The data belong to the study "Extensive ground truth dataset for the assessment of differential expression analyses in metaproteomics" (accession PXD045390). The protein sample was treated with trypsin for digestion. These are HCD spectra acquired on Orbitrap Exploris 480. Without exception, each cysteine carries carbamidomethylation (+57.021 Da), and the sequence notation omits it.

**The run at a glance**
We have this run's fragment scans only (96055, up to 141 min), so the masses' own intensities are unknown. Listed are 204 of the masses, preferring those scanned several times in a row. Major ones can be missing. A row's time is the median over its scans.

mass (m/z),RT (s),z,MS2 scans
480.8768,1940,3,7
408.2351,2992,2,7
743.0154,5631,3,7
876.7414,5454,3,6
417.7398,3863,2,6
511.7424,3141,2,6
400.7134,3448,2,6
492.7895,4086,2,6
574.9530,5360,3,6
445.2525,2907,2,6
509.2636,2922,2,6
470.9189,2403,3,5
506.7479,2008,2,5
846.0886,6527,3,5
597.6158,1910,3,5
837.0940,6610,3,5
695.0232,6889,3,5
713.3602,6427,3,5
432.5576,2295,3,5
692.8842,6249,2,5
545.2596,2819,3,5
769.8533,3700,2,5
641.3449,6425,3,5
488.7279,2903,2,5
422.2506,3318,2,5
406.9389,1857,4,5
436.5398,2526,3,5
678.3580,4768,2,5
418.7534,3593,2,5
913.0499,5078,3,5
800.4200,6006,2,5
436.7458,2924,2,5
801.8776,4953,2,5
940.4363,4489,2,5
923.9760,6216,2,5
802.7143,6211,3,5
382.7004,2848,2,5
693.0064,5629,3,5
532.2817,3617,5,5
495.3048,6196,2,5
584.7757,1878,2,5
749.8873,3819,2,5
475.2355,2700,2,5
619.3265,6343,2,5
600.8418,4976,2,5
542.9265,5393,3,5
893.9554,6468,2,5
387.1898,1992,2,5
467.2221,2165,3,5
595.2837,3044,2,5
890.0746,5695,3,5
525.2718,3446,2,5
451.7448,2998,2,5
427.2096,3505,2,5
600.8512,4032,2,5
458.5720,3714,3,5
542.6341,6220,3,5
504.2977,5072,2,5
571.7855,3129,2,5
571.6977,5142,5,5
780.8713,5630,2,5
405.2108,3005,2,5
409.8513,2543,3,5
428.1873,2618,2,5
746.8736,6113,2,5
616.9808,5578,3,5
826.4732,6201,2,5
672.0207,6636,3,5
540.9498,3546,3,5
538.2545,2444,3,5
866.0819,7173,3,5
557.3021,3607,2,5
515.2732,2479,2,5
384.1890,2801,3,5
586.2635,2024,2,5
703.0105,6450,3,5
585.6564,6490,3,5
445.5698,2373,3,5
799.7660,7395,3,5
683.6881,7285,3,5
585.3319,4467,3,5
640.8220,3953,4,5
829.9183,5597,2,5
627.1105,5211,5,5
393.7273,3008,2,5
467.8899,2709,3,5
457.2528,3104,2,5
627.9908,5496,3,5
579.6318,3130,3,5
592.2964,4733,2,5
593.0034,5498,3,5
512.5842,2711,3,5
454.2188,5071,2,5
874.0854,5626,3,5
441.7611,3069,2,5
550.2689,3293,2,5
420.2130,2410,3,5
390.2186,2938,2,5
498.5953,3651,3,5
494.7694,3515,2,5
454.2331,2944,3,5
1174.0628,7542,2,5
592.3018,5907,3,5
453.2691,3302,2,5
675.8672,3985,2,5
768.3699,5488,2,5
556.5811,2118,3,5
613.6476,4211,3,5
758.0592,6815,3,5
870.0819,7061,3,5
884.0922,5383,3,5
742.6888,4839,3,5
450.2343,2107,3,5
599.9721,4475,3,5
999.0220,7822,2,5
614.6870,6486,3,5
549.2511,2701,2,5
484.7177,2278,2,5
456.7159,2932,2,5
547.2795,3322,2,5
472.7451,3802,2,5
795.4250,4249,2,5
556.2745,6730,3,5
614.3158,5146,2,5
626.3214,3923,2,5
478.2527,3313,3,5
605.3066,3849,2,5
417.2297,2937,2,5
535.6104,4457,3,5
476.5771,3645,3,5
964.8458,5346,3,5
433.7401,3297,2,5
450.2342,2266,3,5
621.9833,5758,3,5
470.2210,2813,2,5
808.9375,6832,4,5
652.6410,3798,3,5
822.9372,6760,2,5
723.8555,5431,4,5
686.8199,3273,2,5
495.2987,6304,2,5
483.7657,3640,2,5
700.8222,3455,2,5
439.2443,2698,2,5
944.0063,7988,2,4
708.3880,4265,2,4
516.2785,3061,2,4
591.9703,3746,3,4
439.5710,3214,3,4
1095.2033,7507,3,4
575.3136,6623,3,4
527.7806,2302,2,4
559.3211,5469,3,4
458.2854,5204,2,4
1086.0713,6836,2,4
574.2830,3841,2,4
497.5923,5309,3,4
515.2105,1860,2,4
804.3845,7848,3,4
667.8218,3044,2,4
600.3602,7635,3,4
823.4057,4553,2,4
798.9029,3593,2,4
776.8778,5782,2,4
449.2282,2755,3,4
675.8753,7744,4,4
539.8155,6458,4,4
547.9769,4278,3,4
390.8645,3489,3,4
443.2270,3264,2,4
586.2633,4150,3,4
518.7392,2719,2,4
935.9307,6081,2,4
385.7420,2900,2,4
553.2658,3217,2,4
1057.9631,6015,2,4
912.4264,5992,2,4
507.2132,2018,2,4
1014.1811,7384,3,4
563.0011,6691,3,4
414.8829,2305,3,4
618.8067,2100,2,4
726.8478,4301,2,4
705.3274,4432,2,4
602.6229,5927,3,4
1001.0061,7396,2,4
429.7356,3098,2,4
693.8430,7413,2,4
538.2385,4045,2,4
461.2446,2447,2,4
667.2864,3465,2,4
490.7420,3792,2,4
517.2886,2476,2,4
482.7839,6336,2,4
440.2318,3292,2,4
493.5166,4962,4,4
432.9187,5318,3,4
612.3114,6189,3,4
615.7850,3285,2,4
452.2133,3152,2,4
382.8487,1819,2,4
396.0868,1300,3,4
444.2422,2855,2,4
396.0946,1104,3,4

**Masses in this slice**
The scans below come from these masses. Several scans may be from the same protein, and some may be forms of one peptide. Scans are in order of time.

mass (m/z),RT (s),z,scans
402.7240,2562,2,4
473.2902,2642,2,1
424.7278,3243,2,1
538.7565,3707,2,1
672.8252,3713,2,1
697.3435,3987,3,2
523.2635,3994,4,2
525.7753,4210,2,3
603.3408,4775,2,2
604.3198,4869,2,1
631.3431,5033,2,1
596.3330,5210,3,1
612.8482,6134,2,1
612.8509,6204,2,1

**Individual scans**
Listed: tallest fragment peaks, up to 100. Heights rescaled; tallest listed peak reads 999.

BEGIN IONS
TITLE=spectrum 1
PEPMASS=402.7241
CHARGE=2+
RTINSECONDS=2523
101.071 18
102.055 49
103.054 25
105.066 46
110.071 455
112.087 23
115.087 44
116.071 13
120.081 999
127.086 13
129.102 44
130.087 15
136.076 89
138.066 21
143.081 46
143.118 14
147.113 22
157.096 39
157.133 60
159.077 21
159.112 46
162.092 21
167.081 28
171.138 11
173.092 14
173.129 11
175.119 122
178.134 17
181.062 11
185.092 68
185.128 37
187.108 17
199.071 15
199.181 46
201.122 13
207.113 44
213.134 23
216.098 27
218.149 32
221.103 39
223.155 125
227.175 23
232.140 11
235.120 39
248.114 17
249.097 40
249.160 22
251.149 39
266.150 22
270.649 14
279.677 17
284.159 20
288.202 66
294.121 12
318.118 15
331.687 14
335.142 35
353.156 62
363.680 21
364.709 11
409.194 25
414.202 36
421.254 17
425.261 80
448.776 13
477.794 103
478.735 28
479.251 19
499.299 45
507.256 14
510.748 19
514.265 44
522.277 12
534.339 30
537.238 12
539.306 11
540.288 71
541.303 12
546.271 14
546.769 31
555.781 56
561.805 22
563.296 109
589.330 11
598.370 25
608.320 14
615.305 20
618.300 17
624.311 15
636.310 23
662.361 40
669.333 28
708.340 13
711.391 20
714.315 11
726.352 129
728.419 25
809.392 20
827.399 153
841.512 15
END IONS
Proposed peptide: AAVGAM[+15.9949]LR (strong)
Ion assignments:
175.119: y1
288.202: y2
563.296: y5
662.361: y6
331.687: y6++
143.081: b2
499.299: y5-CH4SO
546.271: y5-NH3
598.370: y6-CH4SO
115.087: a2
112.087: imm(R-NH3)
Apparently also in the isolation window: FSQHPSVTGEDHIR, charge 4, m/z 403.20; its peaks: y3 425.261, y4 540.288, y5 669.333, y6 726.352, y7 827.399

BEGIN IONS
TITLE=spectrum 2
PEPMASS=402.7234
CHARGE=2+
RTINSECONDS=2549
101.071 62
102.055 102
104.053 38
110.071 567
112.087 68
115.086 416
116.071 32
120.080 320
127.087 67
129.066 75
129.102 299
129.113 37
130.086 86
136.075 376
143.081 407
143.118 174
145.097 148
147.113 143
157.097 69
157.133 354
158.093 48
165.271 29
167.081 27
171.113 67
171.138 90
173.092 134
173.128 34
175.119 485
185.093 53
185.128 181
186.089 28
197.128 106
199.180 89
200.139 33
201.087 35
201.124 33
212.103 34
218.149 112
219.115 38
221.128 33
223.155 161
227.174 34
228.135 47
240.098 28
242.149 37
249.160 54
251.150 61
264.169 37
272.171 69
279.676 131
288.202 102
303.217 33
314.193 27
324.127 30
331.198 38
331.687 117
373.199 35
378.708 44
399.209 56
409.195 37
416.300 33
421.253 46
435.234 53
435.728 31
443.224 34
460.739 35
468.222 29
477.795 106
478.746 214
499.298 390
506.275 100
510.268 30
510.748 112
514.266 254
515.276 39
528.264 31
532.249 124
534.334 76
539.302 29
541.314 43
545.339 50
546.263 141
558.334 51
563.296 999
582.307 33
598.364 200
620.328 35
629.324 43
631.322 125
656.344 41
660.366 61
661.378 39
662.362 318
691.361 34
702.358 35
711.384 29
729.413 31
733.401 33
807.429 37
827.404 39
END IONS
Same precursor as scan 1 and at about the same time. The peaks in common include that scan's b2, y1, y2, y5, y6 and y6++.
Proposed peptide: AAVGAM[+15.9949]LR (very strong)
Ion assignments:
175.119: y1
288.202: y2
435.234: y3
506.275: y4
563.296: y5
662.362: y6
331.687: y6++
733.401: y7
143.081: b2
242.149: b3
158.093: y1-NH3
499.298: y5-CH4SO
598.364: y6-CH4SO
115.086: a2
228.135: int. AVG
104.053: imm(M)
112.087: imm(R-NH3)
129.113: imm(R)

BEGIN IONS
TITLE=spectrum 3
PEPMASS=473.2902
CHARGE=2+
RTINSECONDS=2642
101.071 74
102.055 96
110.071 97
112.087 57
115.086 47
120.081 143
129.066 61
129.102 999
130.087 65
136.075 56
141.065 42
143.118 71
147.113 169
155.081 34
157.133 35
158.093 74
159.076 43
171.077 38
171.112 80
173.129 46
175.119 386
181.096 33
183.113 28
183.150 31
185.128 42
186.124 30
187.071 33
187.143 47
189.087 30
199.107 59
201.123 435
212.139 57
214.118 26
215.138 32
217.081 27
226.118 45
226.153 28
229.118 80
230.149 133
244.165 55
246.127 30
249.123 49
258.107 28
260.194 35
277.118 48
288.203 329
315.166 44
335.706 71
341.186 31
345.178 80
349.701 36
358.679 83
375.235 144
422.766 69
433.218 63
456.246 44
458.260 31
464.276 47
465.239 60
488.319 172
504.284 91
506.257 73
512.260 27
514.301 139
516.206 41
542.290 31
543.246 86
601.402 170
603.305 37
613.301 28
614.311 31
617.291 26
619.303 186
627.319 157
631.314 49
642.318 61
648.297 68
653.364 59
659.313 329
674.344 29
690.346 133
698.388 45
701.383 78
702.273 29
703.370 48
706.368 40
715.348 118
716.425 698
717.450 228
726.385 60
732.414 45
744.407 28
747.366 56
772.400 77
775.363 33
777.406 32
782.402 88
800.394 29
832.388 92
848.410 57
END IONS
Proposed peptide: TKDILISR (very strong)
Ion assignments:
175.119: y1
375.235: y3
488.319: y4
601.402: y5
716.425: y6
422.766: y7++
230.149: b2
345.178: b3
458.260: b4
158.093: y1-NH3
212.139: b2-H2O
112.087: imm(R-NH3)

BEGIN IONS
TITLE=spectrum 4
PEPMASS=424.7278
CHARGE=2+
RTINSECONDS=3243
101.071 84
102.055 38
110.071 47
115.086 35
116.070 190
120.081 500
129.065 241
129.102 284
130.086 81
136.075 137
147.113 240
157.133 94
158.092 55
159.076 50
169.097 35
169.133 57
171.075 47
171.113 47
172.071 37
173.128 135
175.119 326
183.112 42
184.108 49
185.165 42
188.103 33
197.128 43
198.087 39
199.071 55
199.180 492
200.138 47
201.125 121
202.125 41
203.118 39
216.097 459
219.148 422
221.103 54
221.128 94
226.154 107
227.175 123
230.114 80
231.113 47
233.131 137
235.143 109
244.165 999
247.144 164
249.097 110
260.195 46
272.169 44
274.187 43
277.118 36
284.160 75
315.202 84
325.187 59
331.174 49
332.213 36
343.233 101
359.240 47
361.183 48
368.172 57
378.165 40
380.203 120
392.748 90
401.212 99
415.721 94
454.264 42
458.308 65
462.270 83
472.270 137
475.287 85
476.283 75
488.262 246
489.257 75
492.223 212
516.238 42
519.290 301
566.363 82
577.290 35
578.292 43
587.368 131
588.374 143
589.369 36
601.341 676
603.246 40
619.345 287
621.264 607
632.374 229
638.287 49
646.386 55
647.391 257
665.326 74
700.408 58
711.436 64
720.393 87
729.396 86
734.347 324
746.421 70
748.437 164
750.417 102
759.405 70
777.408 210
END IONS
Proposed peptide: AGTFEVPK (very strong)
Ion assignments:
147.113: y1
244.165: y2
343.233: y3
472.270: y4
619.345: y5
720.393: y6
777.408: y7
129.065: b2
230.114: b3
129.102: y1-H2O
130.086: y1-NH3
226.154: y2-H2O
454.264: y4-H2O
601.341: y5-H2O
759.405: y7-H2O
380.203: y7-H2O++
101.071: a2
415.721: parent-H2O++
378.165: int. TFE
102.055: imm(E)
120.081: imm(F)
Apparently also in the isolation window: TNIGFAPK, charge 2, m/z 424.24; its peaks: b2 216.097, y3 315.202, y4 462.270, y5 519.290, y6 632.374, y7 746.421

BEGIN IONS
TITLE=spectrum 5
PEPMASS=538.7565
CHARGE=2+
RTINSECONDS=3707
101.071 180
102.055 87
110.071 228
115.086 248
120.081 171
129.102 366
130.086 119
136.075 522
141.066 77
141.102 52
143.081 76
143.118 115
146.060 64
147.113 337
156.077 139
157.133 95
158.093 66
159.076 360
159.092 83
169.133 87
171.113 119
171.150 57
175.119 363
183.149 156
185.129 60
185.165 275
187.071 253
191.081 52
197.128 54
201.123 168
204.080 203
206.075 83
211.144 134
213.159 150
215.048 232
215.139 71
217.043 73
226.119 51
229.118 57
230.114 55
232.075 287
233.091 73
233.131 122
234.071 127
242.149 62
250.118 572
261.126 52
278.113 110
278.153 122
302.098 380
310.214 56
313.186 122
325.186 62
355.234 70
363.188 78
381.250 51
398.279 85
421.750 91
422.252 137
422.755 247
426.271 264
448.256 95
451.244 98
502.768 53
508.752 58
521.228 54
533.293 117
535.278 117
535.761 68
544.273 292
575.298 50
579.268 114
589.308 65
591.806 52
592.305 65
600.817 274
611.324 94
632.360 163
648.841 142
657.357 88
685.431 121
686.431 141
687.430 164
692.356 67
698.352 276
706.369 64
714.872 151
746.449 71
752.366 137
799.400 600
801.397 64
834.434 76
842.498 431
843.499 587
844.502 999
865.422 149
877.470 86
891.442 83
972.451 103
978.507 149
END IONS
Proposed peptide: NYTSYGLMK (very strong)
Ion assignments:
147.113: y1
278.153: y2
448.256: y4
611.324: y5
698.352: y6
799.400: y7
278.113: b2
129.102: y1-H2O
130.086: y1-NH3
261.126: y2-NH3
250.118: a2
136.075: imm(Y)
Apparently also in the isolation window: ACPLVGISEK, charge 2, m/z 537.29; its peaks: b2 232.075, y3 363.188, y5 533.293, y6 632.360, y8 842.498

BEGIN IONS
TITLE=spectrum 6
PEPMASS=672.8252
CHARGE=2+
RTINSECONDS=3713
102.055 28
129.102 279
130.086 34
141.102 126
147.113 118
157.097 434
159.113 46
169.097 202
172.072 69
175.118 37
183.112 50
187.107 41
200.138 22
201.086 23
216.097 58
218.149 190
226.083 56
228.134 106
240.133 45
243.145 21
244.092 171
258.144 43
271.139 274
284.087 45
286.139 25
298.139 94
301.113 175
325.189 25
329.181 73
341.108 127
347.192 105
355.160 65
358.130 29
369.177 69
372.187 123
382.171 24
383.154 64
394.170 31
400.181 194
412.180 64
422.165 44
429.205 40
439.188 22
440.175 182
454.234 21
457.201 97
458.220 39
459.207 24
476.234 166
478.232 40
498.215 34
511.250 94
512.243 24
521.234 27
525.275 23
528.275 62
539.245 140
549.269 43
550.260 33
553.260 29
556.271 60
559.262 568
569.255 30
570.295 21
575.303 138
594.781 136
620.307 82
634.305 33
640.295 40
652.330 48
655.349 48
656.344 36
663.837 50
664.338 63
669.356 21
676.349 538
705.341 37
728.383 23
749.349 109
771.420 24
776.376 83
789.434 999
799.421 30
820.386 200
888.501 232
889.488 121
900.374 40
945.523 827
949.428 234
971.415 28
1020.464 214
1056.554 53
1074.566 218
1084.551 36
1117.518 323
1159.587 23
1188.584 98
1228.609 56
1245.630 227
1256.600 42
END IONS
Proposed peptide: GVAPAEAEAAMEAK (very strong)
Ion assignments:
147.113: y1
218.149: y2
347.192: y3
478.232: y4
549.269: y5
620.307: y6
749.349: y7
820.386: y8
949.428: y9
1020.464: y10
1117.518: y11
559.262: y11++
594.781: y12++
157.097: b2
228.134: b3
325.189: b4
130.086: y1-NH3
329.181: y3-H2O
550.260: y11-H2O++
129.102: a2
200.138: a3
240.133: int. APA
298.139: int. PAE
369.177: int. APAE
569.255: int. PAEAEA
102.055: imm(E)
Apparently also in the isolation window: VGNEGVITVEEAK, charge 2, m/z 672.85; its peaks: b3 271.139, b4 400.181, b5 457.201, y4 476.234, b6 556.271, y5 575.303, b7 669.356, y6 676.349, y7 789.434, y8 888.501, y9 945.523, y10 1074.566, y12 1245.630

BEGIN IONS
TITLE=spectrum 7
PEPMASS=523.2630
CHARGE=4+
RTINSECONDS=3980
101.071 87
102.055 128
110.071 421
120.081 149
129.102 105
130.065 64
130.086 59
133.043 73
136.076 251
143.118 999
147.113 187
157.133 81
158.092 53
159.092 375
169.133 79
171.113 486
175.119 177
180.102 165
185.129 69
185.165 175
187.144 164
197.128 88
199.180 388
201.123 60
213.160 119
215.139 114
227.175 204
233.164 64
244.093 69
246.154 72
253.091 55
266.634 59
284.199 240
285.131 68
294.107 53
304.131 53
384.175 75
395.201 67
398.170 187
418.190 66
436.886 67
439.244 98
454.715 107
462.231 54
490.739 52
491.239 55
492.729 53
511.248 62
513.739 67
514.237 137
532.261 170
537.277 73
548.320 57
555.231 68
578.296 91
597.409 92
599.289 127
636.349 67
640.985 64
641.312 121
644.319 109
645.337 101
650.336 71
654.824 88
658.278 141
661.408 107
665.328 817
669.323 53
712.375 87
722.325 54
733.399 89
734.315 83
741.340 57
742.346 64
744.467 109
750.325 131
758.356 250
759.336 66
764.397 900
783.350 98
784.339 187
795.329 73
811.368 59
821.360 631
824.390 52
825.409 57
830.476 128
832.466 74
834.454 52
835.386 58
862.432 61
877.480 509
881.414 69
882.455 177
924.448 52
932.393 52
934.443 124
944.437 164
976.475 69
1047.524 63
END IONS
Proposed peptide: VAGIHASPVENAWNSCLHK (strong)
Ion assignments:
147.113: y1
644.319: y5
758.356: y6
944.437: y7
171.113: b2
636.349: b7
733.399: b8
832.466: b9
129.102: y1-H2O
130.086: y1-NH3
741.340: y6-NH3
143.118: a2
511.248: int. PVENA
102.055: imm(E)
110.071: imm(H)
133.043: imm(C(cam))
159.092: imm(W)

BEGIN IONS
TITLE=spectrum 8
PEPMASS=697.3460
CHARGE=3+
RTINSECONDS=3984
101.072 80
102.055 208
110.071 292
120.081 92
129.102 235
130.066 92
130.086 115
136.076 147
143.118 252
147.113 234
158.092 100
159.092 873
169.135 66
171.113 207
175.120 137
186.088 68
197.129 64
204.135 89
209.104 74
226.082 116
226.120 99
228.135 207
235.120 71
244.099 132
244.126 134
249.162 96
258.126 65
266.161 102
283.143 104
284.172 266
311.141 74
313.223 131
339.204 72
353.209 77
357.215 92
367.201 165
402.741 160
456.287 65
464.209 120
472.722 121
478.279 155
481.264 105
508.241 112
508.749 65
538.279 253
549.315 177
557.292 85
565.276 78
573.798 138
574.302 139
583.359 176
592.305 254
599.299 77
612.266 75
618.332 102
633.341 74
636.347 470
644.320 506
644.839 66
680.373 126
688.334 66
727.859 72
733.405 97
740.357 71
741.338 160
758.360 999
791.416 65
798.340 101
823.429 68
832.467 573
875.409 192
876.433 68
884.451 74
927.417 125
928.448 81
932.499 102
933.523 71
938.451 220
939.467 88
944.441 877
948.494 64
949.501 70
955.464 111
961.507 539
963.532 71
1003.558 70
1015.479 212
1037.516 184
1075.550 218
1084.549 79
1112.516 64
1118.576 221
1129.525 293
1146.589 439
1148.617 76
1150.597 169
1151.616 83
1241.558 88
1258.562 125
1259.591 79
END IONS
The same neutral mass as scan 7, in a different charge state and at about the same time. Recurring here: that scan's b2, b7, b8, b9, y1, y5, y6 and y7.
Proposed peptide: VAGIHASPVENAWNSCLHK (very strong)
Ion assignments:
147.113: y1
284.172: y2
557.292: y4
644.320: y5
758.360: y6
944.441: y7
472.722: y7++
1015.479: y8
508.241: y8++
1129.525: y9
1258.562: y10
875.409: y15++
171.113: b2
228.135: b3
478.279: b5
549.315: b6
636.347: b7
733.405: b8
367.201: b8++
832.467: b9
961.507: b10
1075.550: b11
538.279: b11++
1146.589: b12
573.798: b12++
129.102: y1-H2O
130.086: y1-NH3
266.161: y2-H2O
740.357: y6-H2O
741.338: y6-NH3
927.417: y7-NH3
464.209: y7-NH3++
618.332: b7-H2O
143.118: a2
158.092: int. NA-CO
169.135: int. PV-CO
186.088: int. NA
197.129: int. PV
209.104: int. HA
258.126: int. AW
102.055: imm(E)
110.071: imm(H)
159.092: imm(W)
574.302: b12++ iso1

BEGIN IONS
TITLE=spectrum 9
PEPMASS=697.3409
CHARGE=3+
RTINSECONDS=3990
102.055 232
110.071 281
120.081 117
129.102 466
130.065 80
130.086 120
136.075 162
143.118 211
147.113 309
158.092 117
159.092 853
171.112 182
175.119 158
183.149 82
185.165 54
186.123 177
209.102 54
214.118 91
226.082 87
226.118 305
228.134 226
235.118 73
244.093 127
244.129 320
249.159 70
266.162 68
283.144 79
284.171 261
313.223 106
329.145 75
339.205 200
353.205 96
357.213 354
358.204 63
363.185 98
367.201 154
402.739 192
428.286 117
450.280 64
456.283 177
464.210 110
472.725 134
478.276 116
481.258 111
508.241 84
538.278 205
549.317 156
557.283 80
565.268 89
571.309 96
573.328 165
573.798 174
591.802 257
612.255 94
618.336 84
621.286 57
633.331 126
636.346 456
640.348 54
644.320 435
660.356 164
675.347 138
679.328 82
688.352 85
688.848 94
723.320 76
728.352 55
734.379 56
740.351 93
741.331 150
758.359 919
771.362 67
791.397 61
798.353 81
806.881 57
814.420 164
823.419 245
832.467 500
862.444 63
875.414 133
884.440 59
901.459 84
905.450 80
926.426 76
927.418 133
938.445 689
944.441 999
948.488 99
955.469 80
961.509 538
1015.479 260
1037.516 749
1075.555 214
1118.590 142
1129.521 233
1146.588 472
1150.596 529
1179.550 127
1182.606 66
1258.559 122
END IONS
Same precursor as scan 8 and at about the same time. Shared peaks include that scan's y6, y7, y7++, y8, y8++, y9, y10 and y15++.
Proposed peptide: VAGIHASPVENAWNSCLHK (strong)
Ion assignments:
147.113: y1
284.171: y2
557.283: y4
644.320: y5
758.359: y6
944.441: y7
472.725: y7++
1015.479: y8
508.241: y8++
1129.521: y9
565.268: y9++
1258.559: y10
771.362: y13++
806.881: y14++
875.414: y15++
171.112: b2
228.134: b3
478.276: b5
549.317: b6
636.346: b7
367.201: b8++
832.467: b9
961.509: b10
481.258: b10++
1075.555: b11
538.278: b11++
1146.588: b12
573.798: b12++
129.102: y1-H2O
130.086: y1-NH3
266.162: y2-H2O
740.351: y6-H2O
741.331: y6-NH3
926.426: y7-H2O
927.418: y7-NH3
464.210: y7-NH3++
618.336: b7-H2O
143.118: a2
450.280: a5
1118.590: a12
209.102: int. HA
226.082: int. EN-H2O
244.093: int. EN
102.055: imm(E)
110.071: imm(H)
159.092: imm(W)

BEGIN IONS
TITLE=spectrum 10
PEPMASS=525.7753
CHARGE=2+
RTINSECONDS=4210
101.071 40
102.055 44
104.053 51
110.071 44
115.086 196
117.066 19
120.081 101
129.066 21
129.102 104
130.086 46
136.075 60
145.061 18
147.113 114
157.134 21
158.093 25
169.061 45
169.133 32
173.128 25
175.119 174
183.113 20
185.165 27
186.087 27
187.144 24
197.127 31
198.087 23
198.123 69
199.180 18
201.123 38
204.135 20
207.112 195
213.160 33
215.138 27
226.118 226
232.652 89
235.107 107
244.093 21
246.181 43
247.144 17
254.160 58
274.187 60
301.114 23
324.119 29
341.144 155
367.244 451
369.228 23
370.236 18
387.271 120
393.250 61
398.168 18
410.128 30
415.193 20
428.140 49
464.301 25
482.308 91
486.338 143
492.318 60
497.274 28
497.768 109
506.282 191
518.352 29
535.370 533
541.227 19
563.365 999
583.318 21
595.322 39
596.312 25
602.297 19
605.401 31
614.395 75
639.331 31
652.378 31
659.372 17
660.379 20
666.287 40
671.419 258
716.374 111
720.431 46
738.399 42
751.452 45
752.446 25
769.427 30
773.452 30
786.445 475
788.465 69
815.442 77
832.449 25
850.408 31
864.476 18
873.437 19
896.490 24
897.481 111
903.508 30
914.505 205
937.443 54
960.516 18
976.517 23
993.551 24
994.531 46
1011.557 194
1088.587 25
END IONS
Proposed peptide: EGGSDIVFVK (strong)
Ion assignments:
147.113: y1
246.181: y2
393.250: y3
492.318: y4
605.401: y5
720.431: y6
864.476: y8
244.093: b3
129.102: y1-H2O
130.086: y1-NH3
169.061: b2-H2O
428.140: b5-H2O
541.227: b6-H2O
102.055: a1
120.081: imm(F)
Apparently also in the isolation window: RPLPVPQDGQVLVR, charge 3, m/z 525.31; its peaks: y1 175.119, b2 254.160, y2 274.187, b3 367.244, y3 387.271, b4 464.301, y4 486.338, b5 563.365, y5 614.395, y6 671.419, y7 786.445, b8 903.508, y8 914.505, y9 1011.557, b10 1088.587

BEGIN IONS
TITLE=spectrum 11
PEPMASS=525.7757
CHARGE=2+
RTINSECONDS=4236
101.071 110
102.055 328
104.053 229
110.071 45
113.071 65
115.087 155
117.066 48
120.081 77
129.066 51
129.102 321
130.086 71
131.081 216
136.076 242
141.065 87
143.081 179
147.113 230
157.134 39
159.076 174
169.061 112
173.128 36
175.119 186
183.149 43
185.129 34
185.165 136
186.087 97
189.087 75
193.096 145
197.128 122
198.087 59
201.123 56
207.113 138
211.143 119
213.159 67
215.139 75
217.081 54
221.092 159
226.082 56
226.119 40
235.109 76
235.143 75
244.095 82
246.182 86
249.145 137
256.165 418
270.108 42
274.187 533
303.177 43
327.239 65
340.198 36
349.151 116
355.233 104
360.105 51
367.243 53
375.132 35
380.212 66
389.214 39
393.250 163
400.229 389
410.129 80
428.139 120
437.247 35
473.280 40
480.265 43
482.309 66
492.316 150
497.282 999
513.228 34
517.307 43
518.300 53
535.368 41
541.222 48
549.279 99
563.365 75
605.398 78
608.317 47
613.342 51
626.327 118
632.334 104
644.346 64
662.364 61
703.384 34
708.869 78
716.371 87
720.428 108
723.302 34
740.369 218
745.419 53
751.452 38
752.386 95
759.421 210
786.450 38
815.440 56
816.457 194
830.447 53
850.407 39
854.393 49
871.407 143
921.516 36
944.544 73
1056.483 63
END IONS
The same precursor as scan 10 and at about the same time. Shared peaks include that scan's b3, y1, y2, y3, y4, y5 and y6.
Proposed peptide: EGGSDIVFVK (very strong)
Ion assignments:
147.113: y1
246.182: y2
393.250: y3
492.316: y4
605.398: y5
720.428: y6
921.516: y9
244.095: b3
129.102: y1-H2O
130.086: y1-NH3
169.061: b2-H2O
226.082: b3-H2O
428.139: b5-H2O
541.222: b6-H2O
102.055: a1
159.076: a2
120.081: imm(F)
Apparently also in the isolation window: AALVYGQMNEPPGAR, charge 3, m/z 525.26; its peaks: b2 143.081, y1 175.119, b3 256.165, y3 303.177, b4 355.233, y4 400.229, y5 497.282, b5 518.300, y6 626.327, y7 740.369, y8 871.407, y10 1056.483

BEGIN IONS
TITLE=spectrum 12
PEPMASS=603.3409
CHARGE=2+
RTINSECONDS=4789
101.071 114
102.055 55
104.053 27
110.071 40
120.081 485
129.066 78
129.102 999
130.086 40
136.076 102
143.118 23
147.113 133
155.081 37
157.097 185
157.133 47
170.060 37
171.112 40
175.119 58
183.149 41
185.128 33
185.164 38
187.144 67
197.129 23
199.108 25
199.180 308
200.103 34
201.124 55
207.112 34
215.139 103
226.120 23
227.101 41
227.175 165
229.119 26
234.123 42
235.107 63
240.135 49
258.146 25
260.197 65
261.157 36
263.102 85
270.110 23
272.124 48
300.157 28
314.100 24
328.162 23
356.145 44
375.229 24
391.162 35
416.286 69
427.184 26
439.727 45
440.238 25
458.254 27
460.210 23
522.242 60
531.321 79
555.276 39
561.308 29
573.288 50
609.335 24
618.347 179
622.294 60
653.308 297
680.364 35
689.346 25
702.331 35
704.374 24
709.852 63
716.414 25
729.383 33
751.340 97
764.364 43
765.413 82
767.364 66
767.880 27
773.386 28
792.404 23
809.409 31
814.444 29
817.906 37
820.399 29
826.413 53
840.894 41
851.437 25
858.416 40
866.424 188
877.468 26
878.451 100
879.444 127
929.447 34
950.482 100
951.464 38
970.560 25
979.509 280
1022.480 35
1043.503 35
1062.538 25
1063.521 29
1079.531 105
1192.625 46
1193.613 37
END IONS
Proposed peptide: LIIGEAYAVEK (very strong)
Ion assignments:
147.113: y1
375.229: y3
609.335: y5
680.364: y6
809.409: y7
866.424: y8
979.509: y9
227.175: b2
129.102: y1-H2O
130.086: y1-NH3
258.146: y2-H2O
199.180: a2
102.055: imm(E)
136.076: imm(Y)

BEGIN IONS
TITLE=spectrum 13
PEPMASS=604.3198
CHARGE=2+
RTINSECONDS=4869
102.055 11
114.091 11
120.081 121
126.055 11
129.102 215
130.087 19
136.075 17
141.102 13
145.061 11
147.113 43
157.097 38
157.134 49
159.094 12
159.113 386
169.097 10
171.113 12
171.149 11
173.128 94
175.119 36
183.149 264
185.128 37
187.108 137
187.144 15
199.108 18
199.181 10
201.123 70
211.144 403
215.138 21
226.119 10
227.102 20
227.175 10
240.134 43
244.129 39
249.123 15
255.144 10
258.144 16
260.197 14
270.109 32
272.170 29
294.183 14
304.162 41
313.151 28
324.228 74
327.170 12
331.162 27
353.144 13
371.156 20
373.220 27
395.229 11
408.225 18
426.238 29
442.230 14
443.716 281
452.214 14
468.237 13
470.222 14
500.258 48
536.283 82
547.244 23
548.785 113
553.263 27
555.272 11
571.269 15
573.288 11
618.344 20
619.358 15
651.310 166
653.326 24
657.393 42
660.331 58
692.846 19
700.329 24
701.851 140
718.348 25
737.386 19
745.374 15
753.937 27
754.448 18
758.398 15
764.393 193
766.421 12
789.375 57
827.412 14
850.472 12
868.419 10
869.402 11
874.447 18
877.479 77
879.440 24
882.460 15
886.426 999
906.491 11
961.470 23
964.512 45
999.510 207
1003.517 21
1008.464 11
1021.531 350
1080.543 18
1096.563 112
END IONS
Proposed peptide: SVGSLIDYTPR (very strong)
Ion assignments:
175.119: y1
272.170: y2
373.220: y3
536.283: y4
651.310: y5
764.393: y6
877.479: y7
964.512: y8
1021.531: y9
187.108: b2
244.129: b3
331.162: b4
255.144: y2-NH3
1003.517: y9-H2O
169.097: b2-H2O
226.119: b3-H2O
313.151: b4-H2O
426.238: b5-H2O
159.113: a2
240.134: int. GSL-H2O
258.144: int. GSL
136.075: imm(Y)
Apparently also in the isolation window: IAPGDTVTFIPTDKSHNVETFK, charge 4, m/z 605.06; its peaks: y1 147.113, b2 185.128, y2 294.183, y3 395.229, y6 737.386, y7 874.447, y8 961.470

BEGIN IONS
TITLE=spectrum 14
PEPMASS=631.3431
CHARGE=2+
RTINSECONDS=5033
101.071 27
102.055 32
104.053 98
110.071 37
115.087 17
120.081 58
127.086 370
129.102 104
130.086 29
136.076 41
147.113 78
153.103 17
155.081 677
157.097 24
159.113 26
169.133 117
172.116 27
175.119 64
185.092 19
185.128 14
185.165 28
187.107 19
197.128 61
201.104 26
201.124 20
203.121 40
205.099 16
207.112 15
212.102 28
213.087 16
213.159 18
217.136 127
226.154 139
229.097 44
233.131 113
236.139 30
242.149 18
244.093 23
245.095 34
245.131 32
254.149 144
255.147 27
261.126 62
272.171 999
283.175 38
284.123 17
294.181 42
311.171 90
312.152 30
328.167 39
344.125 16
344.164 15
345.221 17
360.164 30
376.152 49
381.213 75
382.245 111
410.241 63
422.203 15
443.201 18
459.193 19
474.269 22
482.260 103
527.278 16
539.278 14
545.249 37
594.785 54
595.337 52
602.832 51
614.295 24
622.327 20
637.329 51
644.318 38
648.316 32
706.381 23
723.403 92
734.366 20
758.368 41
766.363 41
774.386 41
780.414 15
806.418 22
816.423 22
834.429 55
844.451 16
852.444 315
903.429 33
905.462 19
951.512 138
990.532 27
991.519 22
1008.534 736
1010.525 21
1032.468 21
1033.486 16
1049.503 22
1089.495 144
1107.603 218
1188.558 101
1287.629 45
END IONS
Proposed peptide: GPVGVEQLTSFK (very strong)
Ion assignments:
147.113: y1
294.181: y2
381.213: y3
482.260: y4
723.403: y6
852.444: y7
951.512: y8
1008.534: y9
1107.603: y10
602.832: y11++
155.081: b2
254.149: b3
311.171: b4
410.241: b5
539.278: b6
129.102: y1-H2O
130.086: y1-NH3
706.381: y6-NH3
834.429: y7-H2O
990.532: y9-H2O
236.139: b3-H2O
127.086: a2
226.154: a3
283.175: a4
382.245: a5
157.097: int. VG
169.133: int. PV-CO
197.128: int. PV
242.149: int. QL
101.071: imm(Q)
102.055: imm(E)
120.081: imm(F)
Apparently also in the isolation window: M[+15.9949]LDPMVVGEEHYEVAR, charge 3, m/z 630.96; its peaks: y1 175.119, b2 261.126, y3 345.221, b3 376.152, y4 474.269, y5 637.329, y6 774.386, y7 903.429, y8 1032.468, y9 1089.495, y10 1188.558, y11 1287.629

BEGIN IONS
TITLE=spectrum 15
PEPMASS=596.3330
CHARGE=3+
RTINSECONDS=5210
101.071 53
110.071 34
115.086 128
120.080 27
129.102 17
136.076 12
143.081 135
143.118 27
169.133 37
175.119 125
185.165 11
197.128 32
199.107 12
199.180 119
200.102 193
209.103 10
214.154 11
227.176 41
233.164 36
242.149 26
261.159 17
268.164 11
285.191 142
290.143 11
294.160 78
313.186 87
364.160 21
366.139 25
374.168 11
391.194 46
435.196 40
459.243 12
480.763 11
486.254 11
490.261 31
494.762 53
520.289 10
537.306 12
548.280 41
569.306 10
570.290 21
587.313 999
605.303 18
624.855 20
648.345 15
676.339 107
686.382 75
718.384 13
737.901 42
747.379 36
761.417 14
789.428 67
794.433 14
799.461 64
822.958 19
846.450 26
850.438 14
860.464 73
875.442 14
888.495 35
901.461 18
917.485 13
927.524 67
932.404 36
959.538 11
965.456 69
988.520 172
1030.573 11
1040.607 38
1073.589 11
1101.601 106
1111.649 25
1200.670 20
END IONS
Proposed peptide: AAGLPEHAIQLVPVTDR (very strong)
Ion assignments:
175.119: y1
290.143: y2
391.194: y3
490.261: y4
587.313: y5
294.160: y5++
686.382: y6
799.461: y7
927.524: y8
1040.607: y9
1111.649: y10
624.855: y11++
737.901: y13++
822.958: y15++
143.081: b2
200.102: b3
313.186: b4
676.339: b7
747.379: b8
860.464: b9
988.520: b10
494.762: b10++
1101.601: b11
1200.670: b12
374.168: y3-NH3
569.306: y5-H2O
570.290: y5-NH3
486.254: b10-NH3++
115.086: a2
285.191: a4
648.345: a7
169.133: int. VP-CO
197.128: int. VP
209.103: int. HA
214.154: int. IQ-CO
242.149: int. IQ
268.164: int. GLP
364.160: int. PEH
435.196: int. PEHA
548.280: int. PEHAI
101.071: imm(Q)
110.071: imm(H)

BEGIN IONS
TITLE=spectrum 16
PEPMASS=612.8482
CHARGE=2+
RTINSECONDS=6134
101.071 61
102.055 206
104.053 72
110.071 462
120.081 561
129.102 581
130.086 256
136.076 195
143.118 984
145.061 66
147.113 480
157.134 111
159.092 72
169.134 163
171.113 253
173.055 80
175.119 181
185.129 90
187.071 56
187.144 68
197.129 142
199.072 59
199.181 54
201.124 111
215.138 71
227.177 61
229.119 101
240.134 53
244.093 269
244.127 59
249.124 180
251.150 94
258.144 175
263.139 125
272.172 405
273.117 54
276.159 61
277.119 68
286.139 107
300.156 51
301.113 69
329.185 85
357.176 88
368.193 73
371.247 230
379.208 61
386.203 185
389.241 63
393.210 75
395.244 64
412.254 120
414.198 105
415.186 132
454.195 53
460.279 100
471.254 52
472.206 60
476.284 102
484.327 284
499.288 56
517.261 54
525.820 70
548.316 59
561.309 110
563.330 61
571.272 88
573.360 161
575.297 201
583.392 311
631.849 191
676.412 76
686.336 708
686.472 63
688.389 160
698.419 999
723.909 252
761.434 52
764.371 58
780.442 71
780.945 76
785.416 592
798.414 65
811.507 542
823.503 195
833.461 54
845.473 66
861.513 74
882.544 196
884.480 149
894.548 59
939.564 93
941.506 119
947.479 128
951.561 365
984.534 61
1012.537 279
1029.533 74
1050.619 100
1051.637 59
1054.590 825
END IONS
Proposed peptide: GLDGAIDVIVPR (very strong)
Ion assignments:
175.119: y1
272.172: y2
484.327: y4
583.392: y5
698.419: y6
811.507: y7
882.544: y8
939.564: y9
1054.590: y10
171.113: b2
286.139: b3
414.198: b5
143.118: a2
258.144: a3
386.203: a5
244.093: int. DGA
300.156: int. AID
357.176: int. LDGA

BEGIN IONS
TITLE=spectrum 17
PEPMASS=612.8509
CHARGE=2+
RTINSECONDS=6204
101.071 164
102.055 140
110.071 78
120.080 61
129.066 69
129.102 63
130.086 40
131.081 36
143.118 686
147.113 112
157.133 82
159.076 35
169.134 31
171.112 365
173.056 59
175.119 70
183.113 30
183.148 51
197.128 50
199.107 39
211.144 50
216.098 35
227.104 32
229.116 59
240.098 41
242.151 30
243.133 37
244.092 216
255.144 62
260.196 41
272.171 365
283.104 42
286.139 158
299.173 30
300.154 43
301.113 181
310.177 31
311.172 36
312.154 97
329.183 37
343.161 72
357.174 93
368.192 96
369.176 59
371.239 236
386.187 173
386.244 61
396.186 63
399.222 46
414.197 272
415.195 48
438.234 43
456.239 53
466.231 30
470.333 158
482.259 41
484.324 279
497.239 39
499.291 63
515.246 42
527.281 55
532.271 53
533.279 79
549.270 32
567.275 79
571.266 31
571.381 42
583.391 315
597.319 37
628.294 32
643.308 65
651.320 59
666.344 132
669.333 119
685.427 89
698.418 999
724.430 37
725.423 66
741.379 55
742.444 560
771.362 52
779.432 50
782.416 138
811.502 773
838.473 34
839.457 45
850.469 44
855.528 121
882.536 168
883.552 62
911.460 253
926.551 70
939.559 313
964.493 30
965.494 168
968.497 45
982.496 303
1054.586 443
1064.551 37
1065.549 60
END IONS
Same precursor as scan 16. Recurring here: that scan's y2, y4, y5, y6, y7, y8, y9 and y10.
Proposed peptide: GLDGAIDVIVPR (very strong)
Ion assignments:
175.119: y1
272.171: y2
371.239: y3
484.324: y4
583.391: y5
698.418: y6
811.502: y7
882.536: y8
939.559: y9
1054.586: y10
171.112: b2
286.139: b3
343.161: b4
414.197: b5
527.281: b6
741.379: b8
255.144: y2-NH3
396.186: b5-H2O
143.118: a2
101.071: int. GA-CO
129.066: int. GA
169.134: int. VP-CO
173.056: int. DG
197.128: int. VP
229.116: int. LD
242.151: int. GAI
300.154: int. AID
399.222: int. AIDV
Apparently also in the isolation window: QDISAQQVDALVEQYK, charge 3, m/z 612.31; its peaks: y1 147.113, b2 244.092, y2 310.177, b3 357.174, y3 438.234, b5 515.246, y4 567.275, y5 666.344, b7 771.362, y6 779.432, y7 850.469, y8 965.494

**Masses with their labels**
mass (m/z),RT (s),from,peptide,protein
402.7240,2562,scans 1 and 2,AAVGAM[+15.9949]LR,proA
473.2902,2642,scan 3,TKDILISR,Outer membrane Bmp family protein (Q1M936)
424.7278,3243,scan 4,AGTFEVPK,Outer membrane Bmp family protein (Q1M936)
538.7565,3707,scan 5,NYTSYGLMK,Outer membrane Bmp family protein (Q1M936)
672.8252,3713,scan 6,GVAPAEAEAAMEAK,Outer membrane Bmp family protein (Q1M936)
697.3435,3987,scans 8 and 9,VAGIHASPVENAWNSCLHK,Outer membrane Bmp family protein (Q1M936)
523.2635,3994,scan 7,VAGIHASPVENAWNSCLHK,Outer membrane Bmp family protein (Q1M936)
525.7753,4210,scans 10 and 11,EGGSDIVFVK,Outer membrane Bmp family protein (Q1M936)
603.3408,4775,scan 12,LIIGEAYAVEK,Outer membrane Bmp family protein (Q1M936)
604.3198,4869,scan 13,SVGSLIDYTPR,Outer membrane Bmp family protein (Q1M936)
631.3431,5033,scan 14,GPVGVEQLTSFK,proA
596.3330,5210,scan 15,AAGLPEHAIQLVPVTDR,proA
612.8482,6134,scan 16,GLDGAIDVIVPR,proA
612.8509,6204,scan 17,GLDGAIDVIVPR,proA

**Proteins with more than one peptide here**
- Scans 1, 2, 14, 15, 16 and 17: 4 peptides of Gamma-glutamyl phosphate reductase (proA, Q1MA74, Rhizobium johnstonii). These scans cover residues 178-214 and 405-416 of its 427 residues.
- Scans 3, 4, 5, 6, 7, 8, 9, 10, 11, 12 and 13: 8 peptides of Outer membrane Bmp family protein (pRL90203, Q1M936, Rhizobium johnstonii). These scans cover residues 2-9, 36-54, 92-102, 234-244, 277-309 and 315-322 of its 328 residues.